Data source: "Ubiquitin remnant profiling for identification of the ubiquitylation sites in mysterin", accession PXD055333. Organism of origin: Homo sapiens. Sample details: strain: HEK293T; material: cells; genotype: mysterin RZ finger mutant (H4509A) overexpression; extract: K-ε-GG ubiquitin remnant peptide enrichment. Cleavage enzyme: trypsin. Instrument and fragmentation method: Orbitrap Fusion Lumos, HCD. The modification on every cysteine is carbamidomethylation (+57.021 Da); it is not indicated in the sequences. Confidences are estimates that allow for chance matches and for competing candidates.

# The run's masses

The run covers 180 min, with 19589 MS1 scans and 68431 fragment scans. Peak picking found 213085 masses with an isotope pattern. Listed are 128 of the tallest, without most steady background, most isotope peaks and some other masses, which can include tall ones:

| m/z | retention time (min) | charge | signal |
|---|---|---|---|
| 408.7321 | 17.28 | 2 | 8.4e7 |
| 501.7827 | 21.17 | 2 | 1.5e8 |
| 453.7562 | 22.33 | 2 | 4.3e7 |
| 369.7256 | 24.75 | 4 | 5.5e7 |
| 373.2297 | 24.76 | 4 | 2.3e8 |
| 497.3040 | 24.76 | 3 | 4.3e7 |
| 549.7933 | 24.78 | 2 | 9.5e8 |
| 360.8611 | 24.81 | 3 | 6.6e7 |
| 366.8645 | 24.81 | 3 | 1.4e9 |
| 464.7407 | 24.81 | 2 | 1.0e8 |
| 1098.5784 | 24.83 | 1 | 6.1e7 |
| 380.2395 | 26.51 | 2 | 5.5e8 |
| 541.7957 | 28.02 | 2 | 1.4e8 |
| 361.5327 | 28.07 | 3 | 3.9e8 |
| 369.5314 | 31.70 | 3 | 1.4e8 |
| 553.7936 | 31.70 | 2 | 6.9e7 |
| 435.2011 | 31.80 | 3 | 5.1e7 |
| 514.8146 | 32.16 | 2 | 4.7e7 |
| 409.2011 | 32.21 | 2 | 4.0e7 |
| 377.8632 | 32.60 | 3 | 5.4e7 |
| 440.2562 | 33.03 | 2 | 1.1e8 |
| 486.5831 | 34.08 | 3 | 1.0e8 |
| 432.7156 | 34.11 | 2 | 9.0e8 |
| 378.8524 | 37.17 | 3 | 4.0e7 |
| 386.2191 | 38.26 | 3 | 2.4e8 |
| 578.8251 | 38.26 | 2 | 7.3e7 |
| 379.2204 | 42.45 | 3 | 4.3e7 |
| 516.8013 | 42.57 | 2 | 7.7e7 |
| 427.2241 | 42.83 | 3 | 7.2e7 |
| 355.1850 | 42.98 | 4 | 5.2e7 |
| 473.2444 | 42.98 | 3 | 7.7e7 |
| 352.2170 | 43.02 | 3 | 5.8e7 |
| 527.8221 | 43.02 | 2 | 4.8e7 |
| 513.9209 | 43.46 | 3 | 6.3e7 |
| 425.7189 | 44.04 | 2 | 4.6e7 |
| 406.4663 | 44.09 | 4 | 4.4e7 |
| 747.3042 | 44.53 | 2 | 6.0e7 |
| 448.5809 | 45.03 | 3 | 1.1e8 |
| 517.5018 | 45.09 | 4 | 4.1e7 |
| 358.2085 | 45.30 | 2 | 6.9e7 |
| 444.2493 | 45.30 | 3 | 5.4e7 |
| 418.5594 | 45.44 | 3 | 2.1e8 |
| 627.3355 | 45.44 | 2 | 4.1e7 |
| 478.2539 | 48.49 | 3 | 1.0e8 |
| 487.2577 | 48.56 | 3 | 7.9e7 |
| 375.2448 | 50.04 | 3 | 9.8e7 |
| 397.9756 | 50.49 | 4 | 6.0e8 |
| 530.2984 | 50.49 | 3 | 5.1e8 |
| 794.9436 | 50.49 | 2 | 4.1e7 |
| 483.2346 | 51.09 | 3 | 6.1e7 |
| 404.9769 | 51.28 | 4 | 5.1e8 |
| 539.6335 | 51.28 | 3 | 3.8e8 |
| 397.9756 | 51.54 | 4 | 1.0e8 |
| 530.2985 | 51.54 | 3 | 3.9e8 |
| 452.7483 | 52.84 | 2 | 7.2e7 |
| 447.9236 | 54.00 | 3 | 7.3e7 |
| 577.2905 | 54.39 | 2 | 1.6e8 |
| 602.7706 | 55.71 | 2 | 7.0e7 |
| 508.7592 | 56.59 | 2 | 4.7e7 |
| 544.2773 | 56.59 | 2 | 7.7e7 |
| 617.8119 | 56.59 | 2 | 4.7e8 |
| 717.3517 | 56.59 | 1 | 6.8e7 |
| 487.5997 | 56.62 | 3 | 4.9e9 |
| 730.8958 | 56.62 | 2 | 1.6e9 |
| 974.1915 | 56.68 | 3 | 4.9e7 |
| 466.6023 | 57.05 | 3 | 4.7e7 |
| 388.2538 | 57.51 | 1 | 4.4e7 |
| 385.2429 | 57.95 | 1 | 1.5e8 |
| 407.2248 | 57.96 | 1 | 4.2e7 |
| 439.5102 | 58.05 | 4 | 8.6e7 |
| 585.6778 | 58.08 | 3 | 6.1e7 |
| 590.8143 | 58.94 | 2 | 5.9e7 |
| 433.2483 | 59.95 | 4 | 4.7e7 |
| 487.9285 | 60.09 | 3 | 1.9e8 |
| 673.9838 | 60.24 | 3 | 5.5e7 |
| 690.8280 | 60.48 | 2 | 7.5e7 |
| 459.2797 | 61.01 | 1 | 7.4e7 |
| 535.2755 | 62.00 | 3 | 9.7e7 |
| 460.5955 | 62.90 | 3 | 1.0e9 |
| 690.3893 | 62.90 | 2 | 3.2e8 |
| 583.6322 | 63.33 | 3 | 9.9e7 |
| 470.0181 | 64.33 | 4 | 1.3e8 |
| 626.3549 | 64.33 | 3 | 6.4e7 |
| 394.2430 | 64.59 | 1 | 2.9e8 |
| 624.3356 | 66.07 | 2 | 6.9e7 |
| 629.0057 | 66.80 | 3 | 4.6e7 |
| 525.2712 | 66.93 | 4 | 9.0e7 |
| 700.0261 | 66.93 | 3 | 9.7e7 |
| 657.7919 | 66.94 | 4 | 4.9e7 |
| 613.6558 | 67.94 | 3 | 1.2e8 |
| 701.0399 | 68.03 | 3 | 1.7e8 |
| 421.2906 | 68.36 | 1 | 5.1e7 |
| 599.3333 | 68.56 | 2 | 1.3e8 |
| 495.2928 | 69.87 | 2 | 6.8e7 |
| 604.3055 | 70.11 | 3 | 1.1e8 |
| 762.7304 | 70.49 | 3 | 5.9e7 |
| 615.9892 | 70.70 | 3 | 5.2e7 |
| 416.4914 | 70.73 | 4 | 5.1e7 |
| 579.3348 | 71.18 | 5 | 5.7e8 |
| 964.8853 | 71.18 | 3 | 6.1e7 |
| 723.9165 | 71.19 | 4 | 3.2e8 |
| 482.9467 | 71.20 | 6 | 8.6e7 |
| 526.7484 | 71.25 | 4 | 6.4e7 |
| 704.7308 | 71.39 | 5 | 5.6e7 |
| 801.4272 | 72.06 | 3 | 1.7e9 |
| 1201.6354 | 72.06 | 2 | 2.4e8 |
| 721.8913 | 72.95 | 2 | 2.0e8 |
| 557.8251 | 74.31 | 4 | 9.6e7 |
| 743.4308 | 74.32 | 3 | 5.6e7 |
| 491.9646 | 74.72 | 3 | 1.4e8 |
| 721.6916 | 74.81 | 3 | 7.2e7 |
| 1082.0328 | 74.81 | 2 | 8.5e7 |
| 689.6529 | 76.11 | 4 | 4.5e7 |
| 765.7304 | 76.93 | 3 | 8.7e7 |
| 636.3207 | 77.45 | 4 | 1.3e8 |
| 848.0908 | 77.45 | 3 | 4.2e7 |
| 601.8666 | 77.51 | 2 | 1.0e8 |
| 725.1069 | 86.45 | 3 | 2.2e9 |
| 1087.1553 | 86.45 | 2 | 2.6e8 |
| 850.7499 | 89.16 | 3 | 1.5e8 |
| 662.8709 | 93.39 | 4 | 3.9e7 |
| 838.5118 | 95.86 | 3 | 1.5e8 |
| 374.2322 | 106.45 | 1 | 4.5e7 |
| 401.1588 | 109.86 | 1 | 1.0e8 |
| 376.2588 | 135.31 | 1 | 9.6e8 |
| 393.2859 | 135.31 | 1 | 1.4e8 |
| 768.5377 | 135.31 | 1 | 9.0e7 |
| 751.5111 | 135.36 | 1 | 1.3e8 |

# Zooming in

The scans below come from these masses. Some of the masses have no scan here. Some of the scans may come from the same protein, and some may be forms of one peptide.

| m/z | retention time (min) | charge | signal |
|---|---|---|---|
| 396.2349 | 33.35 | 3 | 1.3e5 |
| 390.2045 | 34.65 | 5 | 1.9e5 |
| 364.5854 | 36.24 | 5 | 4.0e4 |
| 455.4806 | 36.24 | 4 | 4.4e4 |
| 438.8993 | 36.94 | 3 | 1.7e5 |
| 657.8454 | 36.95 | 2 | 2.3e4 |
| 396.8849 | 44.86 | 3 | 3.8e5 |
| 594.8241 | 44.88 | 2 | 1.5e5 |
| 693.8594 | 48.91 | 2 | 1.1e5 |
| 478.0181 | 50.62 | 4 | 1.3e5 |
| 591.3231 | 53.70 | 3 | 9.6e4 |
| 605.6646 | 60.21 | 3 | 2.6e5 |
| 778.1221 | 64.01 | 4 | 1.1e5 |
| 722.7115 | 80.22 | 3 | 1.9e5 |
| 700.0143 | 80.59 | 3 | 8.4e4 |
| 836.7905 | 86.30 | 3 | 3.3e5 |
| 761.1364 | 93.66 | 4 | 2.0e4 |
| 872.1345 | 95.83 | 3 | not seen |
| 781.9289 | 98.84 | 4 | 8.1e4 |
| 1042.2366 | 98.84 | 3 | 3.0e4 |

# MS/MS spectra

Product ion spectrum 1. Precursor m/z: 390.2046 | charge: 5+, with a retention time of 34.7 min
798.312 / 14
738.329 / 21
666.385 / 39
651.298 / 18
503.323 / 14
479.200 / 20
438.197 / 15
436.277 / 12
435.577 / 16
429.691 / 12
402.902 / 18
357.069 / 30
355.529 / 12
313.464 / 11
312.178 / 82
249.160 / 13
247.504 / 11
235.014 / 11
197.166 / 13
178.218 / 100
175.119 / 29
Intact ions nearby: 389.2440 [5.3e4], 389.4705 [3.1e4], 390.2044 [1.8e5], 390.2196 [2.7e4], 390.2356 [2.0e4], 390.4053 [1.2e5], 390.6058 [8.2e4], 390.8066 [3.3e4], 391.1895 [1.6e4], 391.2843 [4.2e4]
Matches:
#1 K(gg)LPKGTVSFHSHSDHR	50%
#2 KLPK(gg)GTVSFHSHSDHR	40%
Positional isomers that this scan does not fully resolve.
What each peak is under the best match:
| m/z | ion |
|---|---|
| 175.119 | y1 |
| 312.178 | y2 |
| 438.197 | y7^2 |
| 651.298 | y5 |
| 738.329 | y6 |

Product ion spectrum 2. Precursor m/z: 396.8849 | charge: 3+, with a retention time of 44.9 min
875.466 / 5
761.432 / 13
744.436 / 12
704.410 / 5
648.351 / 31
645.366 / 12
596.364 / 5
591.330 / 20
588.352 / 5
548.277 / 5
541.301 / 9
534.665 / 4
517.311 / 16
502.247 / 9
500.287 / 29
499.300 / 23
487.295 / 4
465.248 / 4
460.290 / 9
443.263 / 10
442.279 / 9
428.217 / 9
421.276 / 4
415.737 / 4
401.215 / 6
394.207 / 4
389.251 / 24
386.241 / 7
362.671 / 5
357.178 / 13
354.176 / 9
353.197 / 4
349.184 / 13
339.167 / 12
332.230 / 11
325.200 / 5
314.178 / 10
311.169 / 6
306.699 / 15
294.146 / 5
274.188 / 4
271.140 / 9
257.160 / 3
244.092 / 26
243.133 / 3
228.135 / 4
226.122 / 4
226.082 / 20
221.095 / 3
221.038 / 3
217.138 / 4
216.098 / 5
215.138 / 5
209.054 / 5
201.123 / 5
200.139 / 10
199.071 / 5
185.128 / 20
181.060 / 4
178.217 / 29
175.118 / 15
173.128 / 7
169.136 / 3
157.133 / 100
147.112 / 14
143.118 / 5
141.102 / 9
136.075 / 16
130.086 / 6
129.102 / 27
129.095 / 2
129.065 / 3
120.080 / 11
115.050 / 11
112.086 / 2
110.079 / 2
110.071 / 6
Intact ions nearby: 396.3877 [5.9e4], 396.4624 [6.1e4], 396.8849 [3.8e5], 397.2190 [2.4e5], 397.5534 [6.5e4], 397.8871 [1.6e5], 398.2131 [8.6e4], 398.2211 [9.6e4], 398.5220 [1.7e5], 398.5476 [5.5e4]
Matches:
#1 AIENLMQK(gg)K	99%
What each peak is:
| m/z | ion |
|---|---|
| 129.102 | y1-H2O |
| 130.086 | y1-NH3 |
| 147.112 | y1 |
| 157.133 | a2 |
| 185.128 | b2 |
| 339.167 | int. IEN-H2O |
| 357.178 | int. IEN |
| 389.251 | y2 |
| 428.217 | b4 |
| 499.300 | y3-H2O |
| 500.287 | y3-NH3 |
| 502.247 | int. MQK(gg) |
| 517.311 | y3 |
| 541.301 | b5 |
| 648.351 | y4 |
| 761.432 | y5 |
| 875.466 | y6 |

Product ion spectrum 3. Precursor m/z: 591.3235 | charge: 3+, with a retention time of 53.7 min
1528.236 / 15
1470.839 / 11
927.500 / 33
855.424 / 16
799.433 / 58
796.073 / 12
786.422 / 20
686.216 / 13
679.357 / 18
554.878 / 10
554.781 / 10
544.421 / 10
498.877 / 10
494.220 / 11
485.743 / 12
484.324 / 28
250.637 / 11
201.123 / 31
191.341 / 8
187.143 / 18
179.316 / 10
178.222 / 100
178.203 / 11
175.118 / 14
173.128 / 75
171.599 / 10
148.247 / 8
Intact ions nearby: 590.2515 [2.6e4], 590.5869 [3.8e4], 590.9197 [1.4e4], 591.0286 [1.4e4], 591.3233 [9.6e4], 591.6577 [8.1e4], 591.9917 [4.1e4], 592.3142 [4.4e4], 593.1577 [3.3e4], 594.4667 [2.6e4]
Matches:
#1 TVTLSTK(gg)QGEEPLVR	90%
What each peak is:
| m/z | ion |
|---|---|
| 173.128 | a2 |
| 175.118 | y1 |
| 201.123 | b2 |
| 484.324 | y4 |
| 679.357 | y11^2 |
| 786.422 | y13^2 |
| 799.433 | y7 |
| 927.500 | y8 |

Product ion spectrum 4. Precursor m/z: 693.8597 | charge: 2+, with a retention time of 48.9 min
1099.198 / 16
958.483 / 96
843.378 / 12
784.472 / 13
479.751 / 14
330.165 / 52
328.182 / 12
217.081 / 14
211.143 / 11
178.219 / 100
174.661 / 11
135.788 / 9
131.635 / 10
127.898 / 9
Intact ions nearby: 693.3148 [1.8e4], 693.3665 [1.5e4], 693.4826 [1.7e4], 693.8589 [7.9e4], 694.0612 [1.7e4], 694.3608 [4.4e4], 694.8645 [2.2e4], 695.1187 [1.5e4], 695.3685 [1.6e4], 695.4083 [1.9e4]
Matches:
#1 TDLVPEEDVK(gg)K	80%
#2 TDLVPEEDVKK(gg)	10%
Positional isomers that this scan does not fully resolve.
What each peak is under the best match:
| m/z | ion |
|---|---|
| 217.081 | b2 |
| 330.165 | b3 |
| 479.751 | y7^2 |
| 958.483 | y7 |

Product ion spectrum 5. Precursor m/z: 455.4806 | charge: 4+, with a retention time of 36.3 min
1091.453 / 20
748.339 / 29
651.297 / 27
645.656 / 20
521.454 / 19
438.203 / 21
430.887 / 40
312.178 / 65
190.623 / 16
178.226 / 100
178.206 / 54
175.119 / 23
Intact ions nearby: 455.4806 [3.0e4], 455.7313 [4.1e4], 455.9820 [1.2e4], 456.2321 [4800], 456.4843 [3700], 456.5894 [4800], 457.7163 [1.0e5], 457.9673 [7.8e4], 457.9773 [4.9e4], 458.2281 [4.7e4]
Matches:
#1 LPK(gg)GTVSFHSHSDHR	90%
What each peak is:
| m/z | ion |
|---|---|
| 175.119 | y1 |
| 312.178 | y2 |
| 438.203 | y7^2 |
| 651.297 | y5 |

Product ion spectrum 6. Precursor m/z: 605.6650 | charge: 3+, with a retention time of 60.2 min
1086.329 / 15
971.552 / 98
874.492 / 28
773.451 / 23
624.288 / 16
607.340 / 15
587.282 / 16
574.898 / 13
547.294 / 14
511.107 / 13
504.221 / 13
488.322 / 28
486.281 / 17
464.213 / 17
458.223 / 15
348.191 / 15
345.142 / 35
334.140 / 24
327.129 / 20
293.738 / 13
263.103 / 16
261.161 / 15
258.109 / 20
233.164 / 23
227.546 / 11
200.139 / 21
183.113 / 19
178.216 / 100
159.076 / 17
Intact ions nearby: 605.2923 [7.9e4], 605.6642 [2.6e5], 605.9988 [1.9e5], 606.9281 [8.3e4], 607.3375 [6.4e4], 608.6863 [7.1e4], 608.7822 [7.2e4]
Matches:
#1 QVLCTK(gg)PTGEVLLSR	90%
What each peak is:
| m/z | ion |
|---|---|
| 200.139 | a2 |
| 486.281 | y9^2 |
| 488.322 | y4 |
| 504.221 | int. CTK(gg) |
| 607.340 | y10^2 |
| 773.451 | y7 |
| 874.492 | y8 |
| 971.552 | y9 |

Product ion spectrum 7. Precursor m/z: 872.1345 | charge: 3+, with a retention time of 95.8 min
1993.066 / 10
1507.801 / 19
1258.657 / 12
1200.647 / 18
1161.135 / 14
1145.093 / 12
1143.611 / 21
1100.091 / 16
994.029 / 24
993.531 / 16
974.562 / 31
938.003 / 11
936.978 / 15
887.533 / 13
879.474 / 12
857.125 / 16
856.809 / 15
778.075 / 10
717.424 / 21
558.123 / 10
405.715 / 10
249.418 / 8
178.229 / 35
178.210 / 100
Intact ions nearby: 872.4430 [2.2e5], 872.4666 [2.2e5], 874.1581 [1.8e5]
Matches:
#1 VDLSNVLDLHAFDSLSGISLQK(gg)K via the M+1 peak	70%
#2 VDLSNVLDLHAFDSLSGISLQKK(gg) via the M+1 peak	15%
Positional isomers that this scan does not fully resolve.
What each peak is under the best match:
| m/z | ion |
|---|---|
| 717.424 | y5 |
| 879.474 | y15^2 |
| 887.533 | y7 |
| 936.978 | y16^2 |
| 974.562 | y8 |
| 993.531 | y17^2 |
| 994.029 | y17^2 isotope |
| 1100.091 | y19^2 |
| 1143.611 | y20^2 |
| 1507.801 | y13 |

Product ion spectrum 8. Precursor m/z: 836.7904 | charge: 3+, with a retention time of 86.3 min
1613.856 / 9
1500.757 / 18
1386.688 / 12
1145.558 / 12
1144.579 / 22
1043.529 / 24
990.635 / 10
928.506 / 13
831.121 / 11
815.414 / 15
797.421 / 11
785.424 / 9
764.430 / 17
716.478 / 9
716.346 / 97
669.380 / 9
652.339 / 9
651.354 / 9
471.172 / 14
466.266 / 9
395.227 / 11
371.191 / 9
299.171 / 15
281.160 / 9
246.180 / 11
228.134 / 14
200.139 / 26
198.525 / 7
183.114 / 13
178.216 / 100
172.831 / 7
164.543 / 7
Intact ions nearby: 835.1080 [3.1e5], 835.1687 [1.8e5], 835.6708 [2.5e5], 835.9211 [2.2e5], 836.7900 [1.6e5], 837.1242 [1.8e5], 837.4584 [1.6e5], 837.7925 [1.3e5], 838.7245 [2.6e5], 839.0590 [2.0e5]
Matches:
#1 QVALADAILINK(gg)TDLVPEEDVK	99%
What each peak is:
| m/z | ion |
|---|---|
| 200.139 | a2 |
| 228.134 | b2 |
| 246.180 | y2 |
| 281.160 | b3-H2O |
| 299.171 | b3 |
| 371.191 | int. ALAD |
| 395.227 | b4-NH3 |
| 466.266 | b5-NH3 |
| 471.172 | int. PEED |
| 651.354 | b7-H2O |
| 652.339 | b7-NH3 |
| 716.346 | y6 |
| 764.430 | b8-H2O |
| 815.414 | y7 |
| 831.121 | precursor-NH3^3 |
| 928.506 | y8 |
| 1043.529 | y9 |
| 1144.579 | y10 |
| 1500.757 | y12 |
| 1613.856 | y13 |

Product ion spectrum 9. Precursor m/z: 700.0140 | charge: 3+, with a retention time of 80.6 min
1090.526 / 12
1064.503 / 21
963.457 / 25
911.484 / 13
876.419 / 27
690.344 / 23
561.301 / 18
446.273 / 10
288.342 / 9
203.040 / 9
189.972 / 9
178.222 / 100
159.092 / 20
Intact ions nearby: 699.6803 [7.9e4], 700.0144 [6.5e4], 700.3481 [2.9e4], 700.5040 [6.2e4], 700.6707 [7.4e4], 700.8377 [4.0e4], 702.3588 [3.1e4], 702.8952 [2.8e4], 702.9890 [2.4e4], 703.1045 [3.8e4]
Matches:
#1 NEK(gg)GLLTYTSWEDALSR via the M+1 peak	90%
What each peak is:
| m/z | ion |
|---|---|
| 159.092 | Imm-W |
| 446.273 | y4 |
| 561.301 | y5 |
| 690.344 | y6 |
| 876.419 | y7 |
| 963.457 | y8 |
| 1064.503 | y9 |

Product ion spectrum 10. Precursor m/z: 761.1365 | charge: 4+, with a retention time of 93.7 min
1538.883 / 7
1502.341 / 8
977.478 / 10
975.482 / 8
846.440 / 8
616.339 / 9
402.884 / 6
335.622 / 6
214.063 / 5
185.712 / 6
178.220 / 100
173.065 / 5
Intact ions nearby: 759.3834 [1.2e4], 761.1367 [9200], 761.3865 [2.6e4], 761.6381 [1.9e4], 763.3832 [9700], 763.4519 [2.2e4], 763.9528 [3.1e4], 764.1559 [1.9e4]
Matches:
#1 DK(gg)SQQVIVQGVHELYDLEETPVSWK	60%
What each peak is:
| m/z | ion |
|---|---|
| 616.339 | y5 |
| 846.440 | y7 |
| 975.482 | y8 |
| 977.478 | b16^2 |

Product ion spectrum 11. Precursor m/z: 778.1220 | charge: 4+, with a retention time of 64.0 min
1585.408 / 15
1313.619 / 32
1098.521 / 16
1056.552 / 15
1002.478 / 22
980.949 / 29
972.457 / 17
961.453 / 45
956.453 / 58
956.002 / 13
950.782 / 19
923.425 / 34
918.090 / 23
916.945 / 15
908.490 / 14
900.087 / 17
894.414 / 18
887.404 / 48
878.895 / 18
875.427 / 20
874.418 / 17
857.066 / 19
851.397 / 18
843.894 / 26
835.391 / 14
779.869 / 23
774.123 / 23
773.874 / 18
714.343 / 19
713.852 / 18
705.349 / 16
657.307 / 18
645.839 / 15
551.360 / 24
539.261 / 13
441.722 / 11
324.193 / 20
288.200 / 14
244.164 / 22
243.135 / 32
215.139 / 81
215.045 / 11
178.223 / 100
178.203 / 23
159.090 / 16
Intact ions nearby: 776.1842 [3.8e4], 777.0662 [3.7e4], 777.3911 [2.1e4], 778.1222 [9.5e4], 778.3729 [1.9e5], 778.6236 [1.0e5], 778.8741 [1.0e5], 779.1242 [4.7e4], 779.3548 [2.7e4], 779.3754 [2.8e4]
Matches:
#1 EIVAQHTK(gg)EWSEMINTHSAEEQEIR	90%
What each peak is:
| m/z | ion |
|---|---|
| 159.090 | Imm-W |
| 215.139 | a2 |
| 243.135 | b2 |
| 288.200 | y2 |
| 324.193 | b3-H2O |
| 657.307 | y11^2 |
| 705.349 | y12-NH3^2 |
| 713.852 | y12^2 |
| 773.874 | precursor-NH3^4 |
| 774.123 | precursor-NH3^4 isotope |
| 835.391 | y14-NH3^2 |
| 843.894 | y14^2 |
| 857.066 | y20^3 |
| 874.418 | y7 |
| 878.895 | y15-NH3^2 |
| 887.404 | y15^2 |
| 923.425 | y22^3 |
| 956.453 | y23^3 |
| 961.453 | y8 |
| 1098.521 | y9 |
| 1313.619 | y11 |

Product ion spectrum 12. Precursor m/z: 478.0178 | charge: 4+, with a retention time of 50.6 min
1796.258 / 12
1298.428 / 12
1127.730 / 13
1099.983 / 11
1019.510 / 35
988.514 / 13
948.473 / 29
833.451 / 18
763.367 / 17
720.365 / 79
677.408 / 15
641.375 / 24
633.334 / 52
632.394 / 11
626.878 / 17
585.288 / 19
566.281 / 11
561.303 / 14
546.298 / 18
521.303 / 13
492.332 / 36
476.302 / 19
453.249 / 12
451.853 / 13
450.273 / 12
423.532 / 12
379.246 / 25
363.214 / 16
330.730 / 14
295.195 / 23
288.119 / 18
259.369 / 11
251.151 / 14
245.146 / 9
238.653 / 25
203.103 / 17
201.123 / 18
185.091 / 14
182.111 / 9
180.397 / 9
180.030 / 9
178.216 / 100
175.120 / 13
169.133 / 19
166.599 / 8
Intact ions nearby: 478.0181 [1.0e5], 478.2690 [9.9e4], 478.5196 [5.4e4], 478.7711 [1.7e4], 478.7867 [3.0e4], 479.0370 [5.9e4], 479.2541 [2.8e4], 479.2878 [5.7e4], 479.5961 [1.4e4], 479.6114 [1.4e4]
Matches:
#1 KHLLPVTTADLSSK(gg)ER	99%
What each peak is:
| m/z | ion |
|---|---|
| 175.120 | y1 |
| 288.119 | int. TAD |
| 295.195 | b5^2 |
| 379.246 | b3 |
| 492.332 | b4 |
| 546.298 | y3 |
| 585.288 | int. PVTTAD |
| 633.334 | y4 |
| 720.365 | y5 |
| 833.451 | y6 |
| 948.473 | y7 |
| 1019.510 | y8 |

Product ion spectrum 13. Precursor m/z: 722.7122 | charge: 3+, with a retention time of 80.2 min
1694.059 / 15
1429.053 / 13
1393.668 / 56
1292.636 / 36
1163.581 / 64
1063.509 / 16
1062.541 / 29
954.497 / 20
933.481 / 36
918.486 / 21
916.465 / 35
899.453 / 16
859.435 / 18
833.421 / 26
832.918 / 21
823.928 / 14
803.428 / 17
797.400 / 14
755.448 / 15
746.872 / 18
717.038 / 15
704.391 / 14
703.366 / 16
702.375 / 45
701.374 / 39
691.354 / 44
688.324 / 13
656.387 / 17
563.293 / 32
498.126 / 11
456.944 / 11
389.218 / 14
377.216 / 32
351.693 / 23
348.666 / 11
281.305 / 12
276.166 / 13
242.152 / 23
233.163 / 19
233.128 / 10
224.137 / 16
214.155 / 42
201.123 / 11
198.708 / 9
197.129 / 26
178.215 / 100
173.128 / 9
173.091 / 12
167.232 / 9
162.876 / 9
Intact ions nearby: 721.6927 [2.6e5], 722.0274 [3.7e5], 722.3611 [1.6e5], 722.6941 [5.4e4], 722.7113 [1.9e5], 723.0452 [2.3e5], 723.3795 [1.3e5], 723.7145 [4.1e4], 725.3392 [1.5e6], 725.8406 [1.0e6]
Matches:
#1 QLFIATVTETEK(gg)QWTTR	99%
What each peak is:
| m/z | ion |
|---|---|
| 173.091 | int. AT |
| 173.128 | int. TV-CO |
| 201.123 | int. TV |
| 214.155 | a2 |
| 224.137 | b2-H2O |
| 242.152 | b2 |
| 276.166 | y2 |
| 377.216 | y3 |
| 389.218 | b3 |
| 563.293 | y4 |
| 656.387 | b6-H2O |
| 688.324 | y10-H2O^2 |
| 691.354 | y5 |
| 717.038 | precursor-NH3^3 |
| 746.872 | y11^2 |
| 755.448 | b7-H2O |
| 797.400 | y12^2 |
| 832.918 | y13^2 |
| 833.421 | y13^2 isotope |
| 916.465 | y6-NH3 |
| 933.481 | y6 |
| 1062.541 | y7 |
| 1163.581 | y8 |
| 1292.636 | y9 |
| 1393.668 | y10 |

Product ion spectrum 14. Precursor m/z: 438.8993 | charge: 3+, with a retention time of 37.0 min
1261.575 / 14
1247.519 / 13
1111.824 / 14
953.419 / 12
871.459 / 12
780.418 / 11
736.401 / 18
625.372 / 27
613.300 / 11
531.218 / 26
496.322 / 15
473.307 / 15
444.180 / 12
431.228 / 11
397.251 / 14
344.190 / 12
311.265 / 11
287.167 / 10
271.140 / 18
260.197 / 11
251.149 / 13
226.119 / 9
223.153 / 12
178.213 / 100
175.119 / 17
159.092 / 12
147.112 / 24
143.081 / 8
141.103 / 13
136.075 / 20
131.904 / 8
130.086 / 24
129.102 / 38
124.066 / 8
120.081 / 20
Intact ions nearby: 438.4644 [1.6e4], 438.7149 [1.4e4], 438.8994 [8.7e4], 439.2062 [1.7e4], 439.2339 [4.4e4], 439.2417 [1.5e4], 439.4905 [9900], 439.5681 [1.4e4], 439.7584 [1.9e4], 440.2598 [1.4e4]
Matches:
#1 TK(gg)SMQEVHIK	99%
What each peak is:
| m/z | ion |
|---|---|
| 129.102 | y1-H2O |
| 130.086 | y1-NH3 |
| 147.112 | y1 |
| 260.197 | y2 |
| 344.190 | b2 |
| 397.251 | y3 |
| 431.228 | b3 |
| 496.322 | y4 |
| 625.372 | y5 |
| 736.401 | y6-NH3 |

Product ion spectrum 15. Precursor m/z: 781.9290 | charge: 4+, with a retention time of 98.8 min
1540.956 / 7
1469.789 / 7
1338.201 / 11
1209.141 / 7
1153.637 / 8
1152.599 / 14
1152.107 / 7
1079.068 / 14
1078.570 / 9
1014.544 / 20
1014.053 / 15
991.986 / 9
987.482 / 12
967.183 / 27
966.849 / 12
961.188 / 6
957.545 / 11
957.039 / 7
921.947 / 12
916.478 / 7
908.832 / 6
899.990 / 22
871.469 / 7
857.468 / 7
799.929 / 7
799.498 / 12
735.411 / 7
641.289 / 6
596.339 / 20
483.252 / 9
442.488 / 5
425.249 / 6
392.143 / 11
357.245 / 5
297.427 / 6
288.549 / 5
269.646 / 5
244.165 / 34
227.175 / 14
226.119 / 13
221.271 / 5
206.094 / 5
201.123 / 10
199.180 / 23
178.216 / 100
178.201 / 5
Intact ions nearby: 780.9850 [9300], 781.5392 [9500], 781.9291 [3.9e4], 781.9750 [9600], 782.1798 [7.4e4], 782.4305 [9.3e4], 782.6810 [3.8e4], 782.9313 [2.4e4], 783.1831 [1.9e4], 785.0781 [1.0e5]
Matches:
#1 LLPQGTVIFEDISIEHFEGTVTK(gg)VIPK	90%
What each peak is:
| m/z | ion |
|---|---|
| 199.180 | a2 |
| 227.175 | b2 |
| 244.165 | y2 |
| 357.245 | y3 |
| 392.143 | int. FED |
| 596.339 | int. PQGTVI |
| 735.411 | y12^2 |
| 799.498 | y6 |
| 799.929 | y13^2 |
| 899.990 | y15^2 |
| 961.188 | b25^3 |
| 966.849 | y25^3 |
| 967.183 | y25^3 isotope |
| 1014.053 | y17^2 |
| 1078.570 | y18^2 |
| 1079.068 | y18^2 isotope |
| 1152.107 | y19^2 |
| 1152.599 | y19^2 isotope |
| 1469.789 | y12 |

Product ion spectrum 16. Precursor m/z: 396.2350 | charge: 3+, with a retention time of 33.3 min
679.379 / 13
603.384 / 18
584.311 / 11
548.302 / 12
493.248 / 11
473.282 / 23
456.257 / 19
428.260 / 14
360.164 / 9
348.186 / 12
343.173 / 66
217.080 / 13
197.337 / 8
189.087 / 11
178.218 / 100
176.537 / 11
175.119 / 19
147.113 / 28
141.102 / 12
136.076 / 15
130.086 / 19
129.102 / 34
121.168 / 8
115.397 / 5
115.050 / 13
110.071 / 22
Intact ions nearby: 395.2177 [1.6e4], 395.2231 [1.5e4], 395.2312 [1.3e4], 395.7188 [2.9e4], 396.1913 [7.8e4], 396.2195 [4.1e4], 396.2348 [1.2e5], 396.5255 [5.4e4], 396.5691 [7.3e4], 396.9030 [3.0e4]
Matches:
#1 RGELQTK(gg)LK	98%
What each peak is:
| m/z | ion |
|---|---|
| 129.102 | y1-H2O |
| 130.086 | y1-NH3 |
| 147.113 | y1 |
| 343.173 | b3 |
| 428.260 | a4 |
| 456.257 | b4 |
| 584.311 | b5 |
| 603.384 | y4 |

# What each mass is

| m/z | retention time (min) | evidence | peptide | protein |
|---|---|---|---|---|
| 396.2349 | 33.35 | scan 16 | RGELQTK(gg)LK | ZC3H11A |
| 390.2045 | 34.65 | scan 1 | K(gg)LPKGTVSFHSHSDHR (site uncertain) | CSDE1 |
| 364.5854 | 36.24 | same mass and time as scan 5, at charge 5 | LPK(gg)GTVSFHSHSDHR | CSDE1 |
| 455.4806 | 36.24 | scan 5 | LPK(gg)GTVSFHSHSDHR | CSDE1 |
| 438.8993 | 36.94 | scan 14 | TK(gg)SMQEVHIK | ZC3H11A |
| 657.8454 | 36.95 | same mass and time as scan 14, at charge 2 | TK(gg)SMQEVHIK | ZC3H11A |
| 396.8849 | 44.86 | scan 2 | AIENLMQK(gg)K | ZNG1A (or a close relative) |
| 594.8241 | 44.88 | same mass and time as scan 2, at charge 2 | AIENLMQK(gg)K | ZNG1A (or a close relative) |
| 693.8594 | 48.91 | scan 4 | TDLVPEEDVK(gg)K (site uncertain) | ZNG1A (or a close relative) |
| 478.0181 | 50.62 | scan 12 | KHLLPVTTADLSSK(gg)ER | SLC35E1 |
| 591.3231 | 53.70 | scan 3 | TVTLSTK(gg)QGEEPLVR | ZC3H11A (or a close relative) |
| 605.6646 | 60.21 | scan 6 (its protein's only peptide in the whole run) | QVLCTK(gg)PTGEVLLSR | BBS10 (rests on one peptide) |
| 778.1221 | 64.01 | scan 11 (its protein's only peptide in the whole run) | EIVAQHTK(gg)EWSEMINTHSAEEQEIR | PLCB4 (rests on one peptide) |
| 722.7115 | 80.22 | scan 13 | QLFIATVTETEK(gg)QWTTR | ZNG1A |
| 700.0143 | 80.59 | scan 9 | NEK(gg)GLLTYTSWEDALSR via the M+1 peak | NDUFS1 |
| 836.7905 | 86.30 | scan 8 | QVALADAILINK(gg)TDLVPEEDVK | ZNG1A (or a close relative) |
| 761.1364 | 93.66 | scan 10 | DK(gg)SQQVIVQGVHELYDLEETPVSWK (uncertain) | ZNG1A (or a close relative), if the peptide is right |
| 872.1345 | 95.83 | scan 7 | VDLSNVLDLHAFDSLSGISLQK(gg)K via the M+1 peak (site uncertain) | ZNG1A (or a close relative) |
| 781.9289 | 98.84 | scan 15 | LLPQGTVIFEDISIEHFEGTVTK(gg)VIPK | CSDE1 |
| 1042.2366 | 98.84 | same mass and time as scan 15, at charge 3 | LLPQGTVIFEDISIEHFEGTVTK(gg)VIPK | CSDE1 |

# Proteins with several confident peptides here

- Scans 1, 5 and 15: 3 peptides of Cold shock domain-containing protein E1 (CSDE1, O75534). These scans cover residues 247-273 and 412-427 of its 798 residues.
- Scans 2, 4, 7, 8 and 13: 5 peptides of Zinc-regulated GTPase metalloprotein activator 1A (ZNG1A, Q9BRT8). These scans cover residues 119-127, 193-215, 237-259 and 371-387 of its 395 residues. 4 of the peptides could also come from a close relative. Scan 10 may belong here too.
- Scans 3, 14 and 16: 3 peptides of Zinc finger CCCH domain-containing protein 11A (ZC3H11A, O75152). These scans cover residues 263-277, 373-381 and 463-472 of its 810 residues. 1 of the peptides could also come from a close relative.